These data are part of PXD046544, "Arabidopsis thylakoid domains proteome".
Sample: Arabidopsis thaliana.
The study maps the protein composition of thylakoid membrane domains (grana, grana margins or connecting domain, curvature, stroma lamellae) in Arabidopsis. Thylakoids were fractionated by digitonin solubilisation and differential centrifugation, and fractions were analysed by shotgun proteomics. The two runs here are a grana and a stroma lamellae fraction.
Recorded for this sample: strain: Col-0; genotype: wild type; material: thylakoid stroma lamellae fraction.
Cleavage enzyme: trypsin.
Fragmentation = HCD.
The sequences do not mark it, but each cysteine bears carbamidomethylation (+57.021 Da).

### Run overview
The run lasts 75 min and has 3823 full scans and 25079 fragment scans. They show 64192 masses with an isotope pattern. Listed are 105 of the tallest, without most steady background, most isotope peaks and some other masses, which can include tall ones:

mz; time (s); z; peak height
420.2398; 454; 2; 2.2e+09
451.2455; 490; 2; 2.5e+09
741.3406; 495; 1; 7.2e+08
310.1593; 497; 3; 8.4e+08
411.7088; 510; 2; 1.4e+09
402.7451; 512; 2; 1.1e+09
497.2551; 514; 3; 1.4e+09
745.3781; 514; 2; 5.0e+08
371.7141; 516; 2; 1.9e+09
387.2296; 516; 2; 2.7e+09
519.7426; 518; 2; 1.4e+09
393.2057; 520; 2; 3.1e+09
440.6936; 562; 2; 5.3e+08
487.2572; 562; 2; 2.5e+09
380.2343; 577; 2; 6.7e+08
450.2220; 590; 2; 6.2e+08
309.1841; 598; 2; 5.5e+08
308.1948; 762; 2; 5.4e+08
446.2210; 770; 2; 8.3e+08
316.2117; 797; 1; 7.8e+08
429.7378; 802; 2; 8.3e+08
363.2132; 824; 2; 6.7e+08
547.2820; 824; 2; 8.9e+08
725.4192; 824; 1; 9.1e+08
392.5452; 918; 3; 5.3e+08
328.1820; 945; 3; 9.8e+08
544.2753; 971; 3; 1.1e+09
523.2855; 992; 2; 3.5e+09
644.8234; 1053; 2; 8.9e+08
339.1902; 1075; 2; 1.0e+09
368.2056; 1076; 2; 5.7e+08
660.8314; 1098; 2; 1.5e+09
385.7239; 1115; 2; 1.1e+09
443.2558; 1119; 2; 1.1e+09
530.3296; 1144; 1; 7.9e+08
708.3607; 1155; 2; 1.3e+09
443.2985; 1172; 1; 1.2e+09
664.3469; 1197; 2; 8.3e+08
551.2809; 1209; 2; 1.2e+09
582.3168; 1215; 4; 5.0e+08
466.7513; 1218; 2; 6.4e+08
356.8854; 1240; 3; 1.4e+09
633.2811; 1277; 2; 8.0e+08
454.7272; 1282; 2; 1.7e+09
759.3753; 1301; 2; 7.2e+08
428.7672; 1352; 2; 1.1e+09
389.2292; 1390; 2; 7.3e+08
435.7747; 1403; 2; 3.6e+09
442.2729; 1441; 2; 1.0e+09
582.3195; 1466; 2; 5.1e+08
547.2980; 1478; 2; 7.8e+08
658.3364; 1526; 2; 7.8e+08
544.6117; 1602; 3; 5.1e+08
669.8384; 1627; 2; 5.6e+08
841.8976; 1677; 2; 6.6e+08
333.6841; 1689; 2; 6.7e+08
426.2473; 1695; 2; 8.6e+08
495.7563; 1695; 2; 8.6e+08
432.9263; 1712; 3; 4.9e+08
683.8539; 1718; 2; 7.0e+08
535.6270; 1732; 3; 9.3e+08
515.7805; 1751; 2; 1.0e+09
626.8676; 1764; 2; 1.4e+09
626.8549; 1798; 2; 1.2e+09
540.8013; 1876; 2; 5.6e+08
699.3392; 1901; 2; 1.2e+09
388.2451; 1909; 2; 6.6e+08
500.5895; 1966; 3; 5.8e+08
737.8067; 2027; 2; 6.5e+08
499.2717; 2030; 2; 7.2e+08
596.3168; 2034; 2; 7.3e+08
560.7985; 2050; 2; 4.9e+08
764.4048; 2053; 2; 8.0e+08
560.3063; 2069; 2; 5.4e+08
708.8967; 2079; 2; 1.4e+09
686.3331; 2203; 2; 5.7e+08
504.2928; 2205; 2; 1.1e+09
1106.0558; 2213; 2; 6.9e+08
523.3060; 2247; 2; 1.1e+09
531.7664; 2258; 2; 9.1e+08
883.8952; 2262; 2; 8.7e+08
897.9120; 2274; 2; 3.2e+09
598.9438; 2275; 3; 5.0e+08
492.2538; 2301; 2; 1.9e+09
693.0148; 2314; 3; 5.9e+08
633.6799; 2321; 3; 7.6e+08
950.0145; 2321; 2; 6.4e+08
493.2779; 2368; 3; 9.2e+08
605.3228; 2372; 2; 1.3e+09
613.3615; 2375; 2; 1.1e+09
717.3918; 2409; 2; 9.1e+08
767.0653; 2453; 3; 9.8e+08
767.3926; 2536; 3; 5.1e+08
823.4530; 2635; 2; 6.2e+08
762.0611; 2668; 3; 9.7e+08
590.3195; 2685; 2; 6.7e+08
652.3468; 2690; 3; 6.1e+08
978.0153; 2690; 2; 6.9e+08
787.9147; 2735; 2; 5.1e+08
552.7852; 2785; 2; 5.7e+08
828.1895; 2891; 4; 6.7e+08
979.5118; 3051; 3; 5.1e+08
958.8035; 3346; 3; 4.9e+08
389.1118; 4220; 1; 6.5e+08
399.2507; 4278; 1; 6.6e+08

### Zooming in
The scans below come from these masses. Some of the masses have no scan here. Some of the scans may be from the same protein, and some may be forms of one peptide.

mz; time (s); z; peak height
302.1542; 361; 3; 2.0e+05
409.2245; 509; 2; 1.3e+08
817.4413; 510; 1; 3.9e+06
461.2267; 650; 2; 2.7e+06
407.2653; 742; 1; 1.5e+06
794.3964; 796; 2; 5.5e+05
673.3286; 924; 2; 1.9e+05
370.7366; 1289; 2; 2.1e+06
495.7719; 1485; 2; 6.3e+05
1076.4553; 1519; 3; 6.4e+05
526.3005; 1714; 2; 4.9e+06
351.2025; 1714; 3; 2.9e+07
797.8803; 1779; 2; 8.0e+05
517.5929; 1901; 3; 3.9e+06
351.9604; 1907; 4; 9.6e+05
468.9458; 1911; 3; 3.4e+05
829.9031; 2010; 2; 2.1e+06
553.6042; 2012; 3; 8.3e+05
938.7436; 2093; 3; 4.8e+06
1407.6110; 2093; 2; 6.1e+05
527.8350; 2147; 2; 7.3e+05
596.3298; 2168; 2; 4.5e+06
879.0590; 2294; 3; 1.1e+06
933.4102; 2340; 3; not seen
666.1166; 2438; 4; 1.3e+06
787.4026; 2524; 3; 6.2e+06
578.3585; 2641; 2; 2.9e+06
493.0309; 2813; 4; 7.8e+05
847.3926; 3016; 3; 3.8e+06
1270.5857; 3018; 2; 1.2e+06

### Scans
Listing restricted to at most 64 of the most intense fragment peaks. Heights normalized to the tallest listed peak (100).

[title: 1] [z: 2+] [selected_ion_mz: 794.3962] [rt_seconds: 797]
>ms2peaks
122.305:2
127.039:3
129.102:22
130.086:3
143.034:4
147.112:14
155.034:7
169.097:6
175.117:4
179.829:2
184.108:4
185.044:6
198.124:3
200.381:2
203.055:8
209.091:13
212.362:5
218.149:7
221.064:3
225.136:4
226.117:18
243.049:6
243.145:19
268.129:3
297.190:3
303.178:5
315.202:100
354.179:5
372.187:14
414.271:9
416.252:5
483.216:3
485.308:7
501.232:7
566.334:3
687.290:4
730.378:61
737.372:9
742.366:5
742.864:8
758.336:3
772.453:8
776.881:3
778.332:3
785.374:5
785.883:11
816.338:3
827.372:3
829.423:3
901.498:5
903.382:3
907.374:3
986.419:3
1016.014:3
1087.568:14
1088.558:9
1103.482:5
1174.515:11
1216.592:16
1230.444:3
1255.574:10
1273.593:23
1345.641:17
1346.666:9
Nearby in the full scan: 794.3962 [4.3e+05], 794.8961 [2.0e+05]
Labelled peaks: 147.112 -> y1+ +K, 218.149 -> y2+ +A, 315.202 -> y3+ +P, 414.271 -> y4+ +V, 485.308 -> y5+ +A, 772.453 -> y8+ +STV, 901.498 -> y9+ +E, 1087.568 -> y11+ +GE, 1216.592 -> y12+ +E, 1345.641 -> y13+ +E, 737.372 -> y14++ +K, 243.145 -> b2+ +NK, 372.187 -> b3+ +E, 501.232 -> b4+ +E, 687.290 -> b6+ +GE, 816.338 -> b7+ +E, 903.382 -> b8+ +S, 1103.482 -> b10+ +TV, 1174.515 -> b11+ +A, 1273.593 -> b12+ +V, 129.102 -> y1-H2O+, 130.086 -> y1-NH3+, 297.190 -> y3-H2O+, 225.136 -> b2-H2O+, 226.117 -> b2-NH3+, 354.179 -> b3-H2O+, 483.216 -> b4-H2O+, 986.419 -> b9-H2O+, 1255.574 -> b12-H2O+, 785.883 -> precursor-NH3++, 169.097 -> internal-PA
Plausible peptides: {"NKEEGEESTVAVPAK": 0.99}

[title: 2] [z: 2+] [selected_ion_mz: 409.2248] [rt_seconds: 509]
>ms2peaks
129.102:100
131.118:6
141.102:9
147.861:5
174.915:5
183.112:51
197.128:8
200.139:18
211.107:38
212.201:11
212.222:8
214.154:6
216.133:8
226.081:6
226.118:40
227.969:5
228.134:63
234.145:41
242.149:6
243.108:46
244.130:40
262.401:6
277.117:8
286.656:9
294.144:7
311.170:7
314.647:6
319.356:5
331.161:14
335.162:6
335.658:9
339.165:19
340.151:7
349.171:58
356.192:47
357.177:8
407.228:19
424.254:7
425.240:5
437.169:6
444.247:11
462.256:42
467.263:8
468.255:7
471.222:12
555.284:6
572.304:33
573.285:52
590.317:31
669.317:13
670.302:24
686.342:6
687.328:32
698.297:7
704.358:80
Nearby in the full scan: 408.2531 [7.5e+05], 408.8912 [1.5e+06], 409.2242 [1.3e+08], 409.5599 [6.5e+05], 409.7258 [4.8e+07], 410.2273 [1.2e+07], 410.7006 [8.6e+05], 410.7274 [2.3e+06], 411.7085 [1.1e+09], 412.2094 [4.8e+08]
Labelled peaks: 234.145 -> y2+ +KS, 349.171 -> y3+ +D, 462.256 -> y4+ +I, 590.317 -> y5+ +Q, 704.358 -> y6+ +N, 228.134 -> b2+ +LN, 356.192 -> b3+ +Q, 216.133 -> y2-H2O+, 331.161 -> y3-H2O+, 444.247 -> y4-H2O+, 572.304 -> y5-H2O+, 573.285 -> y5-NH3+, 286.656 -> y5-H2O++, 686.342 -> y6-H2O+, 687.328 -> y6-NH3+, 211.107 -> b2-NH3+, 339.165 -> b3-NH3+, 200.139 -> a2+, 214.154 -> internal-QI-CO, 242.149 -> internal-QI, 243.108 -> internal-NQ, 244.130 -> internal-DK, 357.177 -> internal-QID, 471.222 -> internal-NQID
Plausible peptides: {"LNQIDKS": 0.98}

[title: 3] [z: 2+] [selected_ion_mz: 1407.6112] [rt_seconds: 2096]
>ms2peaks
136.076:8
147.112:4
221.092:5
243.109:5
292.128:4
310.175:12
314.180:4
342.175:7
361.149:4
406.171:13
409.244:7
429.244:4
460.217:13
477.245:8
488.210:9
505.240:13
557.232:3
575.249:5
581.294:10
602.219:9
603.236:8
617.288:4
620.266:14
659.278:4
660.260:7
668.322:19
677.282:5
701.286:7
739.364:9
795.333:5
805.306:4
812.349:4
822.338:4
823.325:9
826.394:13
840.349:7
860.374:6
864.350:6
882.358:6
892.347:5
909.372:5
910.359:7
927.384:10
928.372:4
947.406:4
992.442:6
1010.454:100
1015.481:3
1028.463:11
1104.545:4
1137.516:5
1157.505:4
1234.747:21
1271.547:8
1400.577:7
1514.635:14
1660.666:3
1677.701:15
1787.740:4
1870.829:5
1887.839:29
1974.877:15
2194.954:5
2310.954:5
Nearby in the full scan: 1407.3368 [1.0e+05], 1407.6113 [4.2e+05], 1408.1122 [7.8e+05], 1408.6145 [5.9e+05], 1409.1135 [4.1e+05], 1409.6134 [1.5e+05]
Labelled peaks: 147.112 -> y1+ +K, 310.175 -> y2+ +Y, 409.244 -> y3+ +V, 581.294 -> y5+ +GD, 668.322 -> y6+ +S, 739.364 -> y7+ +A, 826.394 -> y8+ +S, 1028.463 -> y9+ +W(ox), 1157.505 -> y10+ +E, 1271.547 -> y11+ +N, 1400.577 -> y12+ +E, 1514.635 -> y13+ +N, 1677.701 -> y14+ +Y, 1887.839 -> y16+ +PI, 1974.877 -> y17+ +S, 2194.954 -> y19+ +GY, 221.092 -> b2+ +YG, 292.128 -> b3+ +A, 406.171 -> b4+ +N, 505.240 -> b5+ +V, 620.266 -> b6+ +D, 677.282 -> b7+ +G, 840.349 -> b8+ +Y, 927.384 -> b9+ +S, 1137.516 -> b11+ +PI, 1010.454 -> y9-H2O+, 1660.666 -> y14-NH3+, 1870.829 -> y16-NH3+, 488.210 -> b5-NH3+, 603.236 -> b6-NH3+, 659.278 -> b7-H2O+, 660.260 -> b7-NH3+, 822.338 -> b8-H2O+, 823.325 -> b8-NH3+, 909.372 -> b9-H2O+, 910.359 -> b9-NH3+, 477.245 -> a5+, 243.109 -> internal-GAN, 342.175 -> internal-GANV, 361.149 -> internal-W(ox)SA, 617.288 -> internal-PIYNE, 136.076 -> Y immonium
Plausible peptides: {"YGANVDGYSPIYNENEW(ox)SASGDVYK": 0.90}

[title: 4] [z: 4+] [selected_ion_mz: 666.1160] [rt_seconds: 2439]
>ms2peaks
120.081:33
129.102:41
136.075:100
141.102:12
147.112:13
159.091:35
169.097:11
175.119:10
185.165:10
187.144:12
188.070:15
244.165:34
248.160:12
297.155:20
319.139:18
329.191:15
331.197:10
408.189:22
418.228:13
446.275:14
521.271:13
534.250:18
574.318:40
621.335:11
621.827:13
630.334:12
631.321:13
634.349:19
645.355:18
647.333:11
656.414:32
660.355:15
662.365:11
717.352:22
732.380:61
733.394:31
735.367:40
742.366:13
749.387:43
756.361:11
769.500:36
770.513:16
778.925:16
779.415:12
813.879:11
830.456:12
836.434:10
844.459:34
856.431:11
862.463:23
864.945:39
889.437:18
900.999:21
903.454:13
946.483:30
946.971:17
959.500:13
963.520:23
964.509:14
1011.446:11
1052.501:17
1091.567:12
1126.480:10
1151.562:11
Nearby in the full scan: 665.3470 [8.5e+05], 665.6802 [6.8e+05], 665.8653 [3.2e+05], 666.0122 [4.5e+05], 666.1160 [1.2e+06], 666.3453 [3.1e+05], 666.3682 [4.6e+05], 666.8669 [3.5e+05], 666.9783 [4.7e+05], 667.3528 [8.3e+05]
Labelled peaks: 147.112 -> y1+ +K, 244.165 -> y2+ +P, 331.197 -> y3+ +S, 418.228 -> y4+ +S, 574.318 -> y6+ +GV, 645.355 -> y7+ +A, 732.380 -> y8+ +S, 778.925 -> y16++, 836.434 -> y17++ +D, 864.945 -> y18++ +G, 946.483 -> y19++ +Y, 631.321 -> y19+++, 446.275 -> b4+, 656.414 -> b6+ +PI, 769.500 -> b7+ +L, 844.459 -> b16++, 900.999 -> b17++ +L, 129.102 -> y1-H2O+, 856.431 -> y18-NH3++, 141.102 -> b3-H2O++, 120.081 -> F immonium, 136.075 -> Y immonium
Plausible peptides: {"KLGFPILYGDGSRPSVLQSAGVSSPK isolated at M+1": 0.99}

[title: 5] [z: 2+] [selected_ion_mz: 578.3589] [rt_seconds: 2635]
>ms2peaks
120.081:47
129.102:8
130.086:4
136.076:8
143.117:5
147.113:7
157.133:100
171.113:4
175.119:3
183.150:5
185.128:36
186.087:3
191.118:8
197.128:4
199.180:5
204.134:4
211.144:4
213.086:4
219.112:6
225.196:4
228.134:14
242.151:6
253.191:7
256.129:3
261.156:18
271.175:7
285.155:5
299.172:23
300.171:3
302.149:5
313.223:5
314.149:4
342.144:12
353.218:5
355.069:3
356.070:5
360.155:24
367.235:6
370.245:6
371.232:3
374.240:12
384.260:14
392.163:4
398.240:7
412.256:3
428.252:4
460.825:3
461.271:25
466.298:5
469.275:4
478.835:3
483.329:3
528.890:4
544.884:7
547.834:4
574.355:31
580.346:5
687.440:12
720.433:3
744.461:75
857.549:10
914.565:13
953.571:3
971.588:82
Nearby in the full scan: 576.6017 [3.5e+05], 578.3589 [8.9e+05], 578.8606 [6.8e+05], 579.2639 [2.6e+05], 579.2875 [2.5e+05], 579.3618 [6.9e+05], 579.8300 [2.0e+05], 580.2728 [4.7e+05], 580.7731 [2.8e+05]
Labelled peaks: 147.113 -> y1+ +K, 204.134 -> y2+ +G, 261.156 -> y3+ +G, 374.240 -> y4+ +L, 461.271 -> y5+ +S, 574.355 -> y6+ +L, 687.440 -> y7+ +I, 744.461 -> y8+ +G, 857.549 -> y9+ +L, 914.565 -> y10+ +G, 971.588 -> y11+ +G, 185.128 -> b2+ +AL, 242.151 -> b3+ +G, 299.172 -> b4+ +G, 412.256 -> b5+ +L, 469.275 -> b6+ +G, 129.102 -> y1-H2O+, 130.086 -> y1-NH3+, 953.571 -> y11-H2O+, 157.133 -> a2+, 271.175 -> a4+, 384.260 -> a5+, 143.117 -> internal-LG-CO, 171.113 -> internal-LG, 228.134 -> internal-LGG, 285.155 -> internal-GGLG, 371.232 -> internal-GILS
Plausible peptides: {"ALGGLGILSLGGK": 0.99}

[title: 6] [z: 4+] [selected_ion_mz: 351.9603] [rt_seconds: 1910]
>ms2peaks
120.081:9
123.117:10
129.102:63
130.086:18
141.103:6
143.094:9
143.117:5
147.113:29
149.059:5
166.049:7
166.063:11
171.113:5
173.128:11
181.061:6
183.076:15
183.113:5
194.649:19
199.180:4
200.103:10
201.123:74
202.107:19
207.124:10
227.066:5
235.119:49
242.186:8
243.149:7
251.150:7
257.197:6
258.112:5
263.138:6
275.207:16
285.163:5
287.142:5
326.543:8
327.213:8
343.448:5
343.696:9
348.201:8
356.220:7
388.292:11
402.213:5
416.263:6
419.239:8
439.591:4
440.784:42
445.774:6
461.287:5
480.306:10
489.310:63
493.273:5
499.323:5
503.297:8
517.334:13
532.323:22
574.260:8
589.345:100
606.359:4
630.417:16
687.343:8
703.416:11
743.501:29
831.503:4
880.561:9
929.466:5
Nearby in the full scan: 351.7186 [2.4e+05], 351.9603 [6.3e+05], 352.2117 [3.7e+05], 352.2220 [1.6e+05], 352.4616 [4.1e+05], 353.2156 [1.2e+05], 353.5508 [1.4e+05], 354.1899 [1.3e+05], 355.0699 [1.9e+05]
Labelled peaks: 147.113 -> y1+ +K, 275.207 -> y2+ +K, 388.292 -> y3+ +L, 194.649 -> y3++, 517.334 -> y4+ +E, 630.417 -> y5+ +L, 743.501 -> y6+ +L, 880.561 -> y7+ +H, 440.784 -> y7++, 489.310 -> y8++ +P, 326.543 -> y8+++, 200.103 -> b2+ +AQ, 129.102 -> y1-H2O+, 130.086 -> y1-NH3+, 257.197 -> y2-H2O+, 499.323 -> y4-H2O+, 480.306 -> y8-H2O++, 183.076 -> b2-NH3+, 348.201 -> internal-LPH, 356.220 -> internal-LLE, 461.287 -> internal-LPHL, 493.273 -> internal-HLLE, 703.416 -> internal-PHLLEL
Plausible peptides: {"AQDLPHLLELKK": 0.99}

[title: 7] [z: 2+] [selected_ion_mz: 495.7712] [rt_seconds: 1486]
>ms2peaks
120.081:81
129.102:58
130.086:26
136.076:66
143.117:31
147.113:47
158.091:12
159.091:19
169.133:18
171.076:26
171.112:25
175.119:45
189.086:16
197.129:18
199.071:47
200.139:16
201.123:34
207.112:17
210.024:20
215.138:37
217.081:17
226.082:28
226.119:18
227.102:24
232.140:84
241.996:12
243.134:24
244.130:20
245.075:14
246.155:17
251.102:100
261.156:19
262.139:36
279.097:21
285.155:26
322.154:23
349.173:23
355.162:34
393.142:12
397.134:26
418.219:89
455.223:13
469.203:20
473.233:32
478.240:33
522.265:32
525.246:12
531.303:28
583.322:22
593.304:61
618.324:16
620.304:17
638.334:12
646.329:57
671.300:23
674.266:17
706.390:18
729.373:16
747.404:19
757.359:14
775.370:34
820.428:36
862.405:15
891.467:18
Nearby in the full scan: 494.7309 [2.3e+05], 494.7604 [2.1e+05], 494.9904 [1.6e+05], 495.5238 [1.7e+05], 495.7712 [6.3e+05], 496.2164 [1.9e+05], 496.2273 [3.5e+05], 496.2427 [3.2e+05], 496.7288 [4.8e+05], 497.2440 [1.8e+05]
Labelled peaks: 175.119 -> y1+ +R, 246.155 -> y2+ +A, 522.265 -> y4+ +FE, 593.304 -> y5+ +A, 706.390 -> y6+ +L, 820.428 -> y7+ +N, 891.467 -> y8+ +A, 171.112 -> b2+ +VA, 285.155 -> b3+ +N, 158.091 -> y1-NH3+, 143.117 -> a2+, 120.081 -> F immonium
Plausible peptides: {"VANLAFEAR": 0.99}

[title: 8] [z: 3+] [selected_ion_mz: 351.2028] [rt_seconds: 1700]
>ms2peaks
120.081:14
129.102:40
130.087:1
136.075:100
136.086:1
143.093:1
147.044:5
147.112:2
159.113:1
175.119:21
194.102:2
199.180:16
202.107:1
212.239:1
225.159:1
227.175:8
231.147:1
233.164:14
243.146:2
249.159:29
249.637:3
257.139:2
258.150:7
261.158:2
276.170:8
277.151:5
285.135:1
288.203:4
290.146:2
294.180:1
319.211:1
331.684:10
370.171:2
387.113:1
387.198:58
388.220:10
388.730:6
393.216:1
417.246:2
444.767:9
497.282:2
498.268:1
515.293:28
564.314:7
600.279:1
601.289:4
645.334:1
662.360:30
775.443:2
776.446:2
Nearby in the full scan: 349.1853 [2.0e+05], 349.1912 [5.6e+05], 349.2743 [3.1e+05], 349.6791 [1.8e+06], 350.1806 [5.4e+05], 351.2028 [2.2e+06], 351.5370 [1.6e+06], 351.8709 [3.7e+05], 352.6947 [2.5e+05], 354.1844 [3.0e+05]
Labelled peaks: 175.119 -> y1+ +R, 290.146 -> y2+ +D, 387.198 -> y3+ +P, 194.102 -> y3++, 515.293 -> y4+ +K, 258.150 -> y4++, 662.360 -> y5+ +F, 331.684 -> y5++, 775.443 -> y6+ +L, 444.767 -> y7++ +L, 277.151 -> b2+ +YL, 370.171 -> y3-NH3+, 497.282 -> y4-H2O+, 498.268 -> y4-NH3+, 249.637 -> y4-NH3++, 645.334 -> y5-NH3+, 249.159 -> a2+, 199.180 -> internal-LL-CO, 227.175 -> internal-LL, 233.164 -> internal-LF-CO, 261.158 -> internal-LF, 276.170 -> internal-FK, 120.081 -> F immonium, 136.075 -> Y immonium
Plausible peptides: {"YLLFKPDR": 0.99}

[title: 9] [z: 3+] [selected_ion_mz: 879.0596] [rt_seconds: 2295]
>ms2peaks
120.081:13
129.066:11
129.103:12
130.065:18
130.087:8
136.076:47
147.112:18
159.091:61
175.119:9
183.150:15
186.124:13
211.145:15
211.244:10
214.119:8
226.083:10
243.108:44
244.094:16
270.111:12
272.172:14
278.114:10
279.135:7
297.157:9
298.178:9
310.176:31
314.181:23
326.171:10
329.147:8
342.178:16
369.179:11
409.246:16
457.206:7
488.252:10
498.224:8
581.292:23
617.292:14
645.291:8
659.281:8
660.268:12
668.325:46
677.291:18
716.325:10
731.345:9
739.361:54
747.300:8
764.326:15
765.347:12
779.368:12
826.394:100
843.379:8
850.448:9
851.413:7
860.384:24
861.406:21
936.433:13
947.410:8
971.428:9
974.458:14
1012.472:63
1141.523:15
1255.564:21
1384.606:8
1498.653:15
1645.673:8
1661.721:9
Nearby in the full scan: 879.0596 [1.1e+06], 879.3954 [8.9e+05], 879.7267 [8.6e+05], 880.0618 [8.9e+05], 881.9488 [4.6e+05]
Compared with scan 3, the neutral mass is about 179.05 Da lighter. The peaks in common include that scan's y1+, y2+, y3+, y5+, y6+, y7+ and y8+. Moved by the same mass: that scan's y14+ to 1498.653 (y13+ here).
Labelled peaks: 147.112 -> y1+ +K, 310.176 -> y2+ +Y, 409.246 -> y3+ +V, 581.292 -> y5+ +GD, 668.325 -> y6+ +S, 739.361 -> y7+ +A, 826.394 -> y8+ +S, 1012.472 -> y9+ +W, 1141.523 -> y10+ +E, 1255.564 -> y11+ +N, 1384.606 -> y12+ +E, 1498.653 -> y13+ +N, 1661.721 -> y14+ +Y, 936.433 -> y16++ +PI, 129.066 -> b2+ +GA, 243.108 -> b3+ +N, 342.178 -> b4+ +V, 457.206 -> b5+ +D, 677.291 -> b7+ +GY, 764.326 -> b8+ +S, 974.458 -> b10+ +PI, 129.103 -> y1-H2O+, 130.087 -> y1-NH3+, 498.224 -> y9-NH3++, 971.428 -> y17-NH3++, 226.083 -> b3-NH3+, 659.281 -> b7-H2O+, 660.268 -> b7-NH3+, 747.300 -> b8-NH3+, 843.379 -> b9-H2O+, 314.181 -> a4+, 183.150 -> internal-PI-CO, 186.124 -> internal-NV-CO, 211.145 -> internal-PI, 214.119 -> internal-NV, 244.094 -> internal-NE, 278.114 -> internal-YN, 298.178 -> internal-SPI, 329.147 -> internal-NVD, 488.252 -> internal-PIYN, 617.292 -> internal-PIYNE, 136.076 -> Y immonium, 159.091 -> W immonium
Plausible peptides: {"GANVDGYSPIYNENEWSASGDVYK": 0.99}

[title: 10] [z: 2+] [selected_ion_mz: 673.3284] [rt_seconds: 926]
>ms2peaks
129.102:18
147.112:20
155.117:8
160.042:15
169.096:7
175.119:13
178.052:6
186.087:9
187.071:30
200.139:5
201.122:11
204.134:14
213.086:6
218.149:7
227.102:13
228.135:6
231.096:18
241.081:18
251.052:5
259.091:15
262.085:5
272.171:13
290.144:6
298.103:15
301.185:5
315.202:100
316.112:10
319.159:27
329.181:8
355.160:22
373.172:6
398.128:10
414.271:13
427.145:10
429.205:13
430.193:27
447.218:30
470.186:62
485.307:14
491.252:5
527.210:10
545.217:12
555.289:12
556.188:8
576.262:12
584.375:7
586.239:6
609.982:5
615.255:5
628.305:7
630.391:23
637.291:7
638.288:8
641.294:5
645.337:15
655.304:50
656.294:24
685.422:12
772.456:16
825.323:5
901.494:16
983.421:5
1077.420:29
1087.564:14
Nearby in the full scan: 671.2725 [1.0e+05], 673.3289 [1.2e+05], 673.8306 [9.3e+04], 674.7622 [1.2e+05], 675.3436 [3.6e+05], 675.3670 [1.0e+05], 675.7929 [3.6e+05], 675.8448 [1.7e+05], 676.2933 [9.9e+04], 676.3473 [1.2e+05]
Relative to scan 1, the neutral mass is about 242.14 Da lighter. Recurring here: scan 1's y1+, y2+, y3+, y4+, y5+, y8+, y9+ and y11+. Shifted by that mass: scan 1's b4+ to 259.091 (b2+ here).
Labelled peaks: 147.112 -> y1+ +K, 218.149 -> y2+ +A, 315.202 -> y3+ +P, 414.271 -> y4+ +V, 485.307 -> y5+ +A, 584.375 -> y6+ +V, 685.422 -> y7+ +T, 772.456 -> y8+ +S, 901.494 -> y9+ +E, 1087.564 -> y11+ +GE, 259.091 -> b2+ +EE, 316.112 -> b3+ +G, 129.102 -> y1-H2O+, 200.139 -> y2-H2O+, 201.122 -> y2-NH3+, 241.081 -> b2-H2O+, 298.103 -> b3-H2O+, 427.145 -> b4-H2O+, 556.188 -> b5-H2O+, 231.096 -> a2+
Plausible peptides: {"EEGEESTVAVPAK": 0.99}

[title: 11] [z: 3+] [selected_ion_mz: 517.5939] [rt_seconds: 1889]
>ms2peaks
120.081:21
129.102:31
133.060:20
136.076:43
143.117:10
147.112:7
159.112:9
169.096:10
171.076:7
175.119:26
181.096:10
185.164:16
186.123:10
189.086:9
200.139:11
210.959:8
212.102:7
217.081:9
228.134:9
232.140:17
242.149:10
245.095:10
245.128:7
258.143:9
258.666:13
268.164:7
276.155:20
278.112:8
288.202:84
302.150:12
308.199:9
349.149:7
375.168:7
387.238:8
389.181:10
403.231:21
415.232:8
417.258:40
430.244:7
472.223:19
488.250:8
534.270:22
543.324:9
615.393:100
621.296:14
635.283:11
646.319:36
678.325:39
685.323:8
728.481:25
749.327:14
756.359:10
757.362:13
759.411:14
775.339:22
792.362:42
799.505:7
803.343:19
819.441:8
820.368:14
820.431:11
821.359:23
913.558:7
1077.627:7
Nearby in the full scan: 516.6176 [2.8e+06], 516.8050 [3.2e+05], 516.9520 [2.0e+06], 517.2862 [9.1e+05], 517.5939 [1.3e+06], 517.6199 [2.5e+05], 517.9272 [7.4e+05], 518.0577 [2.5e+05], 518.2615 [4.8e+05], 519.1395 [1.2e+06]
Labelled peaks: 175.119 -> y1+ +R, 288.202 -> y2+ +L, 403.231 -> y3+ +D, 534.270 -> y4+ +M, 621.296 -> y5+ +S, 678.325 -> y6+ +G, 792.362 -> y7+ +N, 217.081 -> b2+ +TD, 646.319 -> b6+, 759.411 -> b7+ +I, 302.150 -> y5-H2O++, 775.339 -> y7-NH3+, 189.086 -> a2+, 415.232 -> internal-PFGI, 430.244 -> internal-KPFG, 488.250 -> internal-DKPF, 120.081 -> F immonium
Plausible peptides: {"TDKPFGINGSMDLR": 0.99}

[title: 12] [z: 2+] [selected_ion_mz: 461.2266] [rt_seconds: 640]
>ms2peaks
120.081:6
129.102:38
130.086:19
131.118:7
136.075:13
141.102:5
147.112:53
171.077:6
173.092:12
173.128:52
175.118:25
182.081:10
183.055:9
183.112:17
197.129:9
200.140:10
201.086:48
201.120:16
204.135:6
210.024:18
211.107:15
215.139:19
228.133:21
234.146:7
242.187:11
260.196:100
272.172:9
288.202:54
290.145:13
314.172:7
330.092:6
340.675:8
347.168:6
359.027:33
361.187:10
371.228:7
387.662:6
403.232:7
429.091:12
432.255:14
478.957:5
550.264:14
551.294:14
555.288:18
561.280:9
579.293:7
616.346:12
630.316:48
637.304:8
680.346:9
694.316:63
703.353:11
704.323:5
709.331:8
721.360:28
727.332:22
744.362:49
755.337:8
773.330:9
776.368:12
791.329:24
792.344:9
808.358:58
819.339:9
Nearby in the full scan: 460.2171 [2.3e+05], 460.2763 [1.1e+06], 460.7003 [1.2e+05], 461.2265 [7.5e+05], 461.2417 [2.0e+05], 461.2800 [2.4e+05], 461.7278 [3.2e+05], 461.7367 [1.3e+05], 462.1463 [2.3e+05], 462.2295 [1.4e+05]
Against scan 11, the neutral mass is about 629.32 Da lighter. The peaks in common include that scan's y1+, y2+ and y3+.
Labelled peaks: 175.118 -> y1+ +R, 288.202 -> y2+ +L, 403.232 -> y3+ +D, 550.264 -> y4+ +M(ox), 694.316 -> y6+ +GS, 808.358 -> y7+ +N, 228.133 -> b2+ +IN, 630.316 -> y6-CH4SO+, 744.362 -> y7-CH4SO+, 791.329 -> y7-NH3+, 211.107 -> b2-NH3+, 200.140 -> a2+
Plausible peptides: {"INGSM(ox)DLR": 0.99}

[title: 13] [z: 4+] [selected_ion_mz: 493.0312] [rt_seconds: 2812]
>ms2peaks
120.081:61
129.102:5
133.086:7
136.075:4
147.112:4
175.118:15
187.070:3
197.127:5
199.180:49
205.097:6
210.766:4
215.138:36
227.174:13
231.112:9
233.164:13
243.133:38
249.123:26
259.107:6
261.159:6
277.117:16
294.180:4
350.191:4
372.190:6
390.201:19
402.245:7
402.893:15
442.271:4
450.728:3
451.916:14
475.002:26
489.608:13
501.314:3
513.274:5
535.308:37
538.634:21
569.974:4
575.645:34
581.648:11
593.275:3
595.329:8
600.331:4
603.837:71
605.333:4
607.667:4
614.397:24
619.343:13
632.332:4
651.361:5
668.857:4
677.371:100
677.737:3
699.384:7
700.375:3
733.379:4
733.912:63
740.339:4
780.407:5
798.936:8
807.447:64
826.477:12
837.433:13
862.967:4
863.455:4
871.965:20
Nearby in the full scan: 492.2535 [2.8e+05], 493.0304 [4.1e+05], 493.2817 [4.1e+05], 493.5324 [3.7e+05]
Labelled peaks: 175.118 -> y1+ +R, 402.245 -> y3+ +NI, 501.314 -> y4+ +V, 614.397 -> y5+ +L, 826.477 -> y7+ +PD, 535.308 -> y9++ +SR, 603.837 -> y10++ +H, 402.893 -> y10+++, 677.371 -> y11++ +F, 451.916 -> y11+++, 733.912 -> y12++ +L, 489.608 -> y12+++, 807.447 -> y13++ +F, 538.634 -> y13+++, 871.965 -> y14++ +E, 581.648 -> y14+++, 619.343 -> y15+++ +L, 227.174 -> b2+ +IL, 595.329 -> y10-NH3++, 668.857 -> y11-NH3++, 798.936 -> y13-NH3++, 862.967 -> y14-H2O++, 863.455 -> y14-NH3++, 199.180 -> a2+, 215.138 -> internal-LE-CO, 233.164 -> internal-FL-CO, 243.133 -> internal-LE, 249.123 -> internal-EF-CO, 259.107 -> internal-EF-H2O, 261.159 -> internal-FL, 277.117 -> internal-EF, 372.190 -> internal-LEF-H2O, 390.201 -> internal-LEF, 120.081 -> F immonium
Plausible peptides: {"ILEFLFHSRPDLVNIR": 0.99}

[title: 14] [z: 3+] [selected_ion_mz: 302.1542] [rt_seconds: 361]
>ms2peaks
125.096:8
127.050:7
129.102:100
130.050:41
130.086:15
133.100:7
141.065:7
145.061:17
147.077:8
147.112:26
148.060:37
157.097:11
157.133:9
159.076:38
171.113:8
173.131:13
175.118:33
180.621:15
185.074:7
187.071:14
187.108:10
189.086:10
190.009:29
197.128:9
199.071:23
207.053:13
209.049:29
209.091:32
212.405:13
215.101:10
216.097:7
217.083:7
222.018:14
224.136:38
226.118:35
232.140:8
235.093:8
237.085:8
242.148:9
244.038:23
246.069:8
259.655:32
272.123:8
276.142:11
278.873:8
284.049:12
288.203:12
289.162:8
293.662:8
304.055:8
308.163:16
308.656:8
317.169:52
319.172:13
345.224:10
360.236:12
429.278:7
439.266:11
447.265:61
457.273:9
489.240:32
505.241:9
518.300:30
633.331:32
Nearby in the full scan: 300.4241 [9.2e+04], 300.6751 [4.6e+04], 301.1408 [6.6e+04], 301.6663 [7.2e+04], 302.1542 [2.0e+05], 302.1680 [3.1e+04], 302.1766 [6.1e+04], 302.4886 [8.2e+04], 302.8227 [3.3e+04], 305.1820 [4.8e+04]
Labelled peaks: 147.112 -> y1+ +K, 360.236 -> y3+ +GR, 180.621 -> y3++, 447.265 -> y4+ +S, 224.136 -> y4++, 518.300 -> y5+ +A, 259.655 -> y5++, 633.331 -> y6+ +D, 317.169 -> y6++, 272.123 -> b3+ +DGV, 129.102 -> y1-H2O+, 130.086 -> y1-NH3+, 308.163 -> y6-H2O++, 308.656 -> y6-NH3++, 145.061 -> a2+, 216.097 -> internal-ASG
Plausible peptides: {"DGVDASGRK": 0.99}

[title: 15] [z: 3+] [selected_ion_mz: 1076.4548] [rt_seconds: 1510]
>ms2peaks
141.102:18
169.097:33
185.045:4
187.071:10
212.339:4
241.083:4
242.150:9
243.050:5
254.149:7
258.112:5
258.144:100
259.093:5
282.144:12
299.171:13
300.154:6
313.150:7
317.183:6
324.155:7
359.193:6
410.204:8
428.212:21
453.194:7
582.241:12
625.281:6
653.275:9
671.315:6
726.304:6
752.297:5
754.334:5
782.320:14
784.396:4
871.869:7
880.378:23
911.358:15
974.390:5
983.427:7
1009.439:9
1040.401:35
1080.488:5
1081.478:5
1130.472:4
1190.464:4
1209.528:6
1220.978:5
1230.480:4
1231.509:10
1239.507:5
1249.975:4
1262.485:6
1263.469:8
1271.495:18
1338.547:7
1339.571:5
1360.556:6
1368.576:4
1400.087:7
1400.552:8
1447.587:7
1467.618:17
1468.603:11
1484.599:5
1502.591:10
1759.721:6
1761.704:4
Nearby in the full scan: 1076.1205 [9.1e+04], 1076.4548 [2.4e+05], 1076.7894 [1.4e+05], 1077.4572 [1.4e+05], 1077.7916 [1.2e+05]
Labelled peaks: 258.144 -> y3+ +PAA, 359.193 -> y4+ +T, 313.150 -> y6++ +HE, 754.334 -> y7+ +E, 983.427 -> y9+ +TQ, 1130.472 -> y10+ +M(ox), 1231.509 -> y11+ +T, 1360.556 -> y12+ +E, 1447.587 -> y13+ +S, 1759.721 -> y16+ +PSQ, 880.378 -> y16++, 1400.087 -> y25++, 187.071 -> b2+ +EG, 300.154 -> b3+ +L, 428.212 -> b4+ +Q, 1009.439 -> b9+, 1080.488 -> b10+ +A, 1209.528 -> b11+ +E, 1338.547 -> b12+ +E, 1467.618 -> b13+ +E, 871.869 -> y16-NH3++, 282.144 -> b3-H2O+, 410.204 -> b4-H2O+, 141.102 -> internal-PA-CO, 169.097 -> internal-PA, 241.083 -> internal-EE-H2O, 242.150 -> internal-LQ, 259.093 -> internal-EE, 299.171 -> internal-GLQ, 324.155 -> internal-PPE, 453.194 -> internal-PPEE, 582.241 -> internal-PPEEE, 653.275 -> internal-PPEEEA
Plausible peptides: {"EGLQPPEEEAEEEPSQSETM(ox)TQEHETPAA isolated at M+1": 0.99}

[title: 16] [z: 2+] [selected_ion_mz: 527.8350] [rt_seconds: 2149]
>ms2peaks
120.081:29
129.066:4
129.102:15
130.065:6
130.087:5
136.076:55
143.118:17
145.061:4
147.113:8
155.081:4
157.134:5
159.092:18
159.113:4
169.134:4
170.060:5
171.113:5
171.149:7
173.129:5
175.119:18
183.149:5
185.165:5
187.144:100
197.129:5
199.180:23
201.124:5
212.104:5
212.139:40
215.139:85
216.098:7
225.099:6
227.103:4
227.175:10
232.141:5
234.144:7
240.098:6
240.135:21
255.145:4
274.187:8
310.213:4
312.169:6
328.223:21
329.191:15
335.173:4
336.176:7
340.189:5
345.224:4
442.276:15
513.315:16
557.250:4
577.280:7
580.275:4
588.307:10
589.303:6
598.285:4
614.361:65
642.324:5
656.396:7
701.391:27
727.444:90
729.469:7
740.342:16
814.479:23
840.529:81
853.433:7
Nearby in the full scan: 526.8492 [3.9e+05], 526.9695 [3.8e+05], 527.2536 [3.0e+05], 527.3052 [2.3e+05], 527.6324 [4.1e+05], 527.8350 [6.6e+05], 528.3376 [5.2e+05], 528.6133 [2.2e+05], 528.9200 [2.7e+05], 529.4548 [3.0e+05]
Labelled peaks: 175.119 -> y1+ +R, 329.191 -> y3+ +GP, 442.276 -> y4+ +I, 513.315 -> y5+ +A, 614.361 -> y6+ +T, 727.444 -> y7+ +I, 840.529 -> y8+ +I, 215.139 -> b2+ +TL, 328.223 -> b3+ +I, 255.145 -> y2-NH3+, 312.169 -> y3-NH3+, 197.129 -> b2-H2O+, 310.213 -> b3-H2O+, 187.144 -> a2+, 143.118 -> internal-IG-CO, 155.081 -> internal-GP, 171.113 -> internal-IG, 199.180 -> internal-LI-CO, 227.175 -> internal-LI
Plausible peptides: {"TLIITAIGPR": 0.99}

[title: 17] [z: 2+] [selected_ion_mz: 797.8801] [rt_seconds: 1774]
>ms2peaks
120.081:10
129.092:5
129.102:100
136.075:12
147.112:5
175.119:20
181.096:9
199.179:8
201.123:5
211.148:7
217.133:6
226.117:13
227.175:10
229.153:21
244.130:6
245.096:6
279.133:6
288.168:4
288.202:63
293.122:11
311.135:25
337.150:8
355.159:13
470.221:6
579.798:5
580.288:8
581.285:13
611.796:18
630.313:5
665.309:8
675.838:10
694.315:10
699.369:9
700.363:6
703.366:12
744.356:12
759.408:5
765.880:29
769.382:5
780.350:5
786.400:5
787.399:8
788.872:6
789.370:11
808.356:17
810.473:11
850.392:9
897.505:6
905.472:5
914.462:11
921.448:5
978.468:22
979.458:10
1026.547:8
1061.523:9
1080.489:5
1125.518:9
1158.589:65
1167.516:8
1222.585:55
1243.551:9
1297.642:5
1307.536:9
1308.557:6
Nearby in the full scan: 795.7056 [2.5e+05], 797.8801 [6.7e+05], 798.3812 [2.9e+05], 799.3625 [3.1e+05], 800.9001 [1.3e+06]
Against scan 12, the neutral mass is about 673.31 Da heavier. Recurring here: that scan's y1+, y2+, y6+ and y7+.
Labelled peaks: 175.119 -> y1+ +R, 288.202 -> y2+ +L, 694.315 -> y6+, 808.356 -> y7+ +N, 921.448 -> y8+ +I, 978.468 -> y9+ +G, 1125.518 -> y10+ +F, 1222.585 -> y11+ +P, 611.796 -> y11++, 675.838 -> y12++ +K, 470.221 -> b4+, 787.399 -> b7+ +FGI, 1307.536 -> b12+, 744.356 -> y7-CH4SO+, 914.462 -> y9-CH4SO+, 1158.589 -> y11-CH4SO+, 579.798 -> y11-CH4SO++, 355.159 -> b3-H2O+, 769.382 -> b7-H2O+, 1243.551 -> b12-CH4SO+, 765.880 -> precursor-CH4SO++, 788.872 -> precursor-H2O++, 789.370 -> precursor-NH3++, 120.081 -> F immonium
Plausible peptides: {"(fo)-TDKPFGINGSM(ox)DLR": 0.55, "T(fo)DKPFGINGSM(ox)DLR": 0.30, "something else": 0.15}
These differ only in where the modification sits.

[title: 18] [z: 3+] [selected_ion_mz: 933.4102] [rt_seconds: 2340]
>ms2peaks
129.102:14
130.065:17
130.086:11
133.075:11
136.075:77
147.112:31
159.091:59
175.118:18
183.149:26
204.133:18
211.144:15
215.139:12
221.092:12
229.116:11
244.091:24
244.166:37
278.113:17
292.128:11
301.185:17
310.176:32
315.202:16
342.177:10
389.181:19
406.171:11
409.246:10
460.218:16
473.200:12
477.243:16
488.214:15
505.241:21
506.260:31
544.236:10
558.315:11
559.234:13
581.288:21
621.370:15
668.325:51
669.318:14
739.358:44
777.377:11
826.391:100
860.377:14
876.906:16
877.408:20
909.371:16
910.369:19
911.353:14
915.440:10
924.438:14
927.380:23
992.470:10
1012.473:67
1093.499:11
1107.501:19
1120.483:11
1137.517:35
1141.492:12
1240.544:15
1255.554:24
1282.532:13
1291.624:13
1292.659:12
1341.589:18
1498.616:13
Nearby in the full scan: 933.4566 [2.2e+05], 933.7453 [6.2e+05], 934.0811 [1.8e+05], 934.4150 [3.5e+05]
Against scan 3, this peptide measures about 16.00 Da lighter. Recurring here: scan 3's b11+, y1+, y2+, y3+, y5+, y6+, y7+ and y8+. Shifted by that mass: that scan's y9+ to 1012.473, y11+ to 1255.554.
Labelled peaks: 147.112 -> y1+ +K, 310.176 -> y2+ +Y, 409.246 -> y3+ +V, 581.288 -> y5+ +GD, 668.325 -> y6+ +S, 739.358 -> y7+ +A, 826.391 -> y8+ +S, 1012.473 -> y9+ +W, 1255.554 -> y11+ +NE, 221.092 -> b2+ +YG, 292.128 -> b3+ +A, 406.171 -> b4+ +N, 505.241 -> b5+ +V, 927.380 -> b9+, 1137.517 -> b11+ +PI, 129.102 -> y1-H2O+, 130.086 -> y1-NH3+, 506.260 -> y4-H2O+, 488.214 -> b5-NH3+, 909.371 -> b9-H2O+, 1120.483 -> b11-NH3+, 477.243 -> a5+, 183.149 -> internal-PI-CO, 211.144 -> internal-PI, 244.091 -> internal-NE, 278.113 -> internal-YN, 342.177 -> internal-GANV, 136.075 -> Y immonium, 159.091 -> W immonium
Plausible peptides: {"YGANVDGYSPIYNENEWSASGDVYK": 0.99}

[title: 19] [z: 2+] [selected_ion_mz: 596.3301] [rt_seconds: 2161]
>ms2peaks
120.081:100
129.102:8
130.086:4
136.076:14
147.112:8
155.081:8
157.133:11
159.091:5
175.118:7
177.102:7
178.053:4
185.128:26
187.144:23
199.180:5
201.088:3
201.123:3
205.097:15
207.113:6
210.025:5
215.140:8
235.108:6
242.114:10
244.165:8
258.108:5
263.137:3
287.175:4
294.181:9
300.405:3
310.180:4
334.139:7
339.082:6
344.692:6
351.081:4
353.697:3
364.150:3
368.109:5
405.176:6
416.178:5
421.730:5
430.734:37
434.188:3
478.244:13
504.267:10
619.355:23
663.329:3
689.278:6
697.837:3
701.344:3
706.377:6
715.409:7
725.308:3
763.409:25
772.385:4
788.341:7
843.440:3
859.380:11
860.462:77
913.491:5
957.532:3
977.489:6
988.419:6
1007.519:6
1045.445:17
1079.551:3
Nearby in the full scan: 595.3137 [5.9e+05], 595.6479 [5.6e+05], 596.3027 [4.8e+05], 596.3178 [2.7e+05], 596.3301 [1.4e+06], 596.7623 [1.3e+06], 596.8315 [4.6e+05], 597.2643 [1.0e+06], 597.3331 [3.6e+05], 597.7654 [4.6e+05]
Labelled peaks: 175.118 -> y1+ +R, 619.355 -> y5+, 310.180 -> y5++, 353.697 -> y6++ +S, 763.409 -> y7+ +G, 860.462 -> y8+ +P, 430.734 -> y8++, 1007.519 -> y9+ +F, 504.267 -> y9++, 185.128 -> b2+ +LA, 344.692 -> y6-H2O++, 843.440 -> y8-NH3+, 421.730 -> y8-H2O++, 157.133 -> a2+, 155.081 -> internal-PG, 207.113 -> internal-YA-CO, 235.108 -> internal-YA, 242.114 -> internal-PGS, 120.081 -> F immonium, 136.076 -> Y immonium
Plausible peptides: {"LAFPGSPIYAR": 0.99}

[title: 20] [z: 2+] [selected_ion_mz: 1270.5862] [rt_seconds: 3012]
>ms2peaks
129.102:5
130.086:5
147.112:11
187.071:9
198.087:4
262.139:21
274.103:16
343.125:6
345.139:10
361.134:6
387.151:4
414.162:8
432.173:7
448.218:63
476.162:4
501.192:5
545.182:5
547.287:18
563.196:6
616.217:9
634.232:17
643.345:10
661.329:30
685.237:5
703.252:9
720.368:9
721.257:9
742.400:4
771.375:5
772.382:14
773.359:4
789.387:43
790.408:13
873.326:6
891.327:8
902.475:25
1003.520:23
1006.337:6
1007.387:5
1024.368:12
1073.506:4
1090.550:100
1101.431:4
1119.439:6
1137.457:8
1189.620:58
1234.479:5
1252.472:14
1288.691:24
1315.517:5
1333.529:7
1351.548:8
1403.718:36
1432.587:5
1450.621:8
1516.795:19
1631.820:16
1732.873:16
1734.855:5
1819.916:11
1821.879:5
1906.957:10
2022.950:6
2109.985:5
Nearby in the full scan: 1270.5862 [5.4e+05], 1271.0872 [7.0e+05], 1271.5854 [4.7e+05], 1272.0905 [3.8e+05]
Labelled peaks: 147.112 -> y1+ +K, 262.139 -> y2+ +D, 448.218 -> y3+ +W, 547.287 -> y4+ +V, 661.329 -> y5+ +N, 789.387 -> y6+ +Q, 902.475 -> y7+ +I, 1003.520 -> y8+ +T, 1090.550 -> y9+ +S, 1189.620 -> y10+ +V, 1288.691 -> y11+ +V, 1403.718 -> y12+ +D, 1516.795 -> y13+ +L, 1631.820 -> y14+ +D, 1732.873 -> y15+ +T, 1819.916 -> y16+ +S, 1906.957 -> y17+ +S, 345.139 -> b4+, 432.173 -> b5+ +S, 634.232 -> b7+ +SD, 721.257 -> b8+ +S, 1024.368 -> b11+ +STD, 1137.457 -> b12+ +L, 1252.472 -> b13+ +D, 1351.548 -> b14+ +V, 1450.621 -> b15+ +V, 129.102 -> y1-H2O+, 130.086 -> y1-NH3+, 771.375 -> y6-H2O+, 198.087 -> b3-H2O+, 414.162 -> b5-H2O+, 501.192 -> b6-H2O+, 616.217 -> b7-H2O+, 703.252 -> b8-H2O+, 891.327 -> b10-H2O+, 1119.439 -> b12-H2O+, 1234.479 -> b13-H2O+, 1333.529 -> b14-H2O+, 1432.587 -> b15-H2O+, 187.071 -> internal-GE, 274.103 -> internal-SGE, 361.134 -> internal-SGES
Plausible peptides: {"ASGESSDSSTDLDVVSTIQNVWDK": 0.99}

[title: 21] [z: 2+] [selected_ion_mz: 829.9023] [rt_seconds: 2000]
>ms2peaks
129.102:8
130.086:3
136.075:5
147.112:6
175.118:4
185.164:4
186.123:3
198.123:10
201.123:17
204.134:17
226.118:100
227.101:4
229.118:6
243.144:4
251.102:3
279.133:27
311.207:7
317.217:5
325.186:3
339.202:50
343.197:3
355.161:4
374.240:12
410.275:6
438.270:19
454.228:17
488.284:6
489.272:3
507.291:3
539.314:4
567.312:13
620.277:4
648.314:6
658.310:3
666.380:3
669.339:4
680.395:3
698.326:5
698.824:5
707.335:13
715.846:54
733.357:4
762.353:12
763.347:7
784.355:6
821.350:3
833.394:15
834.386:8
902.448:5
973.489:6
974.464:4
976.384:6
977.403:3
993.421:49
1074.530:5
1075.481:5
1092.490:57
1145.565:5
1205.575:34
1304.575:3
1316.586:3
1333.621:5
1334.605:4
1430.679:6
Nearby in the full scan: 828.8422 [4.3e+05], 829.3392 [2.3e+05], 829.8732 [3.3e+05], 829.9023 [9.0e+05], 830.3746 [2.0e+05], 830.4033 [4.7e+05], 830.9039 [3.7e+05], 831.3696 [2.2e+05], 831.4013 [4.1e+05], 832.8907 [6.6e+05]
Labelled peaks: 147.112 -> y1+ +K, 204.134 -> y2+ +G, 317.217 -> y3+ +L, 374.240 -> y4+ +G, 488.284 -> y5+ +N, 648.314 -> y6+ +C, 762.353 -> y7+ +N, 833.394 -> y8+ +A, 993.421 -> y9+ +C, 1092.490 -> y10+ +V, 1205.575 -> y11+ +I, 1333.621 -> y12+ +Q, 1430.679 -> y13+ +P, 715.846 -> y13++, 229.118 -> b2+ +DL, 454.228 -> b4+ +PQ, 567.312 -> b5+ +I, 666.380 -> b6+ +V, 129.102 -> y1-H2O+, 130.086 -> y1-NH3+, 186.123 -> y2-H2O+, 976.384 -> y9-NH3+, 707.335 -> y13-NH3++, 201.123 -> a2+, 539.314 -> a5+, 198.123 -> internal-PQ-CO, 226.118 -> internal-PQ, 339.202 -> internal-LPQ, 438.270 -> internal-PQIV, 669.339 -> internal-PQIVCA
Plausible peptides: {"DLPQIVCANCNGLGK": 0.99}

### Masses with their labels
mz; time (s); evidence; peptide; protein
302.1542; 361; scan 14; DGVDASGRK; PSBR
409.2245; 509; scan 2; LNQIDKS; Transmembrane protein (A0A654FXJ4)
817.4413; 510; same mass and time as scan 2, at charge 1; LNQIDKS; Transmembrane protein (A0A654FXJ4)
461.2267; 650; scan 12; INGSM(ox)DLR; PSBR
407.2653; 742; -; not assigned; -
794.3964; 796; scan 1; NKEEGEESTVAVPAK; NDHV
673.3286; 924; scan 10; EEGEESTVAVPAK; NDHV
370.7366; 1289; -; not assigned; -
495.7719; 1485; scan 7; VANLAFEAR; hypothetical protein (A0A654FMW9)
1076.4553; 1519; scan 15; EGLQPPEEEAEEEPSQSETM(ox)TQEHETPAA isolated at M+1; hypothetical protein (A0A654FMW9)
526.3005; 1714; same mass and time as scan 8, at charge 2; YLLFKPDR; CURT1C
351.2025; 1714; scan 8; YLLFKPDR; CURT1C
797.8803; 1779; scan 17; (fo)-TDKPFGINGSM(ox)DLR (site uncertain); PSBR
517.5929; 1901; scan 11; TDKPFGINGSMDLR; PSBR
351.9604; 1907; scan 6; AQDLPHLLELKK; KEA3
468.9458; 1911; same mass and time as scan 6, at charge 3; AQDLPHLLELKK; KEA3
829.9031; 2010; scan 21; DLPQIVCANCNGLGK; Transmembrane protein (A0A654FXJ4)
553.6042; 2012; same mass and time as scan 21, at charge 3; DLPQIVCANCNGLGK; Transmembrane protein (A0A654FXJ4)
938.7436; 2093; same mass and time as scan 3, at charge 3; YGANVDGYSPIYNENEW(ox)SASGDVYK; PSBR
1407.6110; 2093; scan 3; YGANVDGYSPIYNENEW(ox)SASGDVYK; PSBR
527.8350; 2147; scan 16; TLIITAIGPR; KEA3
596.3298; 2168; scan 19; LAFPGSPIYAR; KEA3
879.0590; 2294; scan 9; GANVDGYSPIYNENEWSASGDVYK; PSBR
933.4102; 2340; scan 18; YGANVDGYSPIYNENEWSASGDVYK; PSBR
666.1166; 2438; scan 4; KLGFPILYGDGSRPSVLQSAGVSSPK isolated at M+1; KEA3
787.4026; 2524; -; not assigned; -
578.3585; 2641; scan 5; ALGGLGILSLGGK; KEA3
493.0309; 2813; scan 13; ILEFLFHSRPDLVNIR; KEA3
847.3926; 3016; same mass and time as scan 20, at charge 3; ASGESSDSSTDLDVVSTIQNVWDK; CURT1C
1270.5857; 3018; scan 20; ASGESSDSSTDLDVVSTIQNVWDK; CURT1C

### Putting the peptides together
- Scans 1 and 10: 2 peptides of DUF2996 family protein (NDHV, A8MR59). These scans cover residues 62-76 of its 206 residues.
- Scans 2 and 21: 2 peptides of Transmembrane protein (AN1_LOCUS21006, A0A654FXJ4). These scans cover residues 108-129 of its 129 residues.
- Scans 3, 9, 11, 12, 14, 17 and 18: 5 peptides of Photosystem II 10 kDa polypeptide, chloroplastic (PSBR, P27202). These scans cover residues 49-71 and 84-108 of its 140 residues.
- Scans 4, 5, 6, 13, 16 and 19: 6 peptides of K(+) efflux antiporter 3, chloroplastic (KEA3, Q9M0Z3). These scans cover residues 213-228, 308-320, 428-437, 573-598 and 619-641 of its 776 residues.
- Scans 7 and 15: 2 peptides of hypothetical protein (AN1_LOCUS17500, A0A654FMW9). These scans cover residues 193-201 and 276-304 of its 304 residues.
- Scans 8 and 20: 2 peptides of Protein CURVATURE THYLAKOID 1C, chloroplastic (CURT1C, Q9M812). These scans cover residues 56-79 and 132-139 of its 156 residues.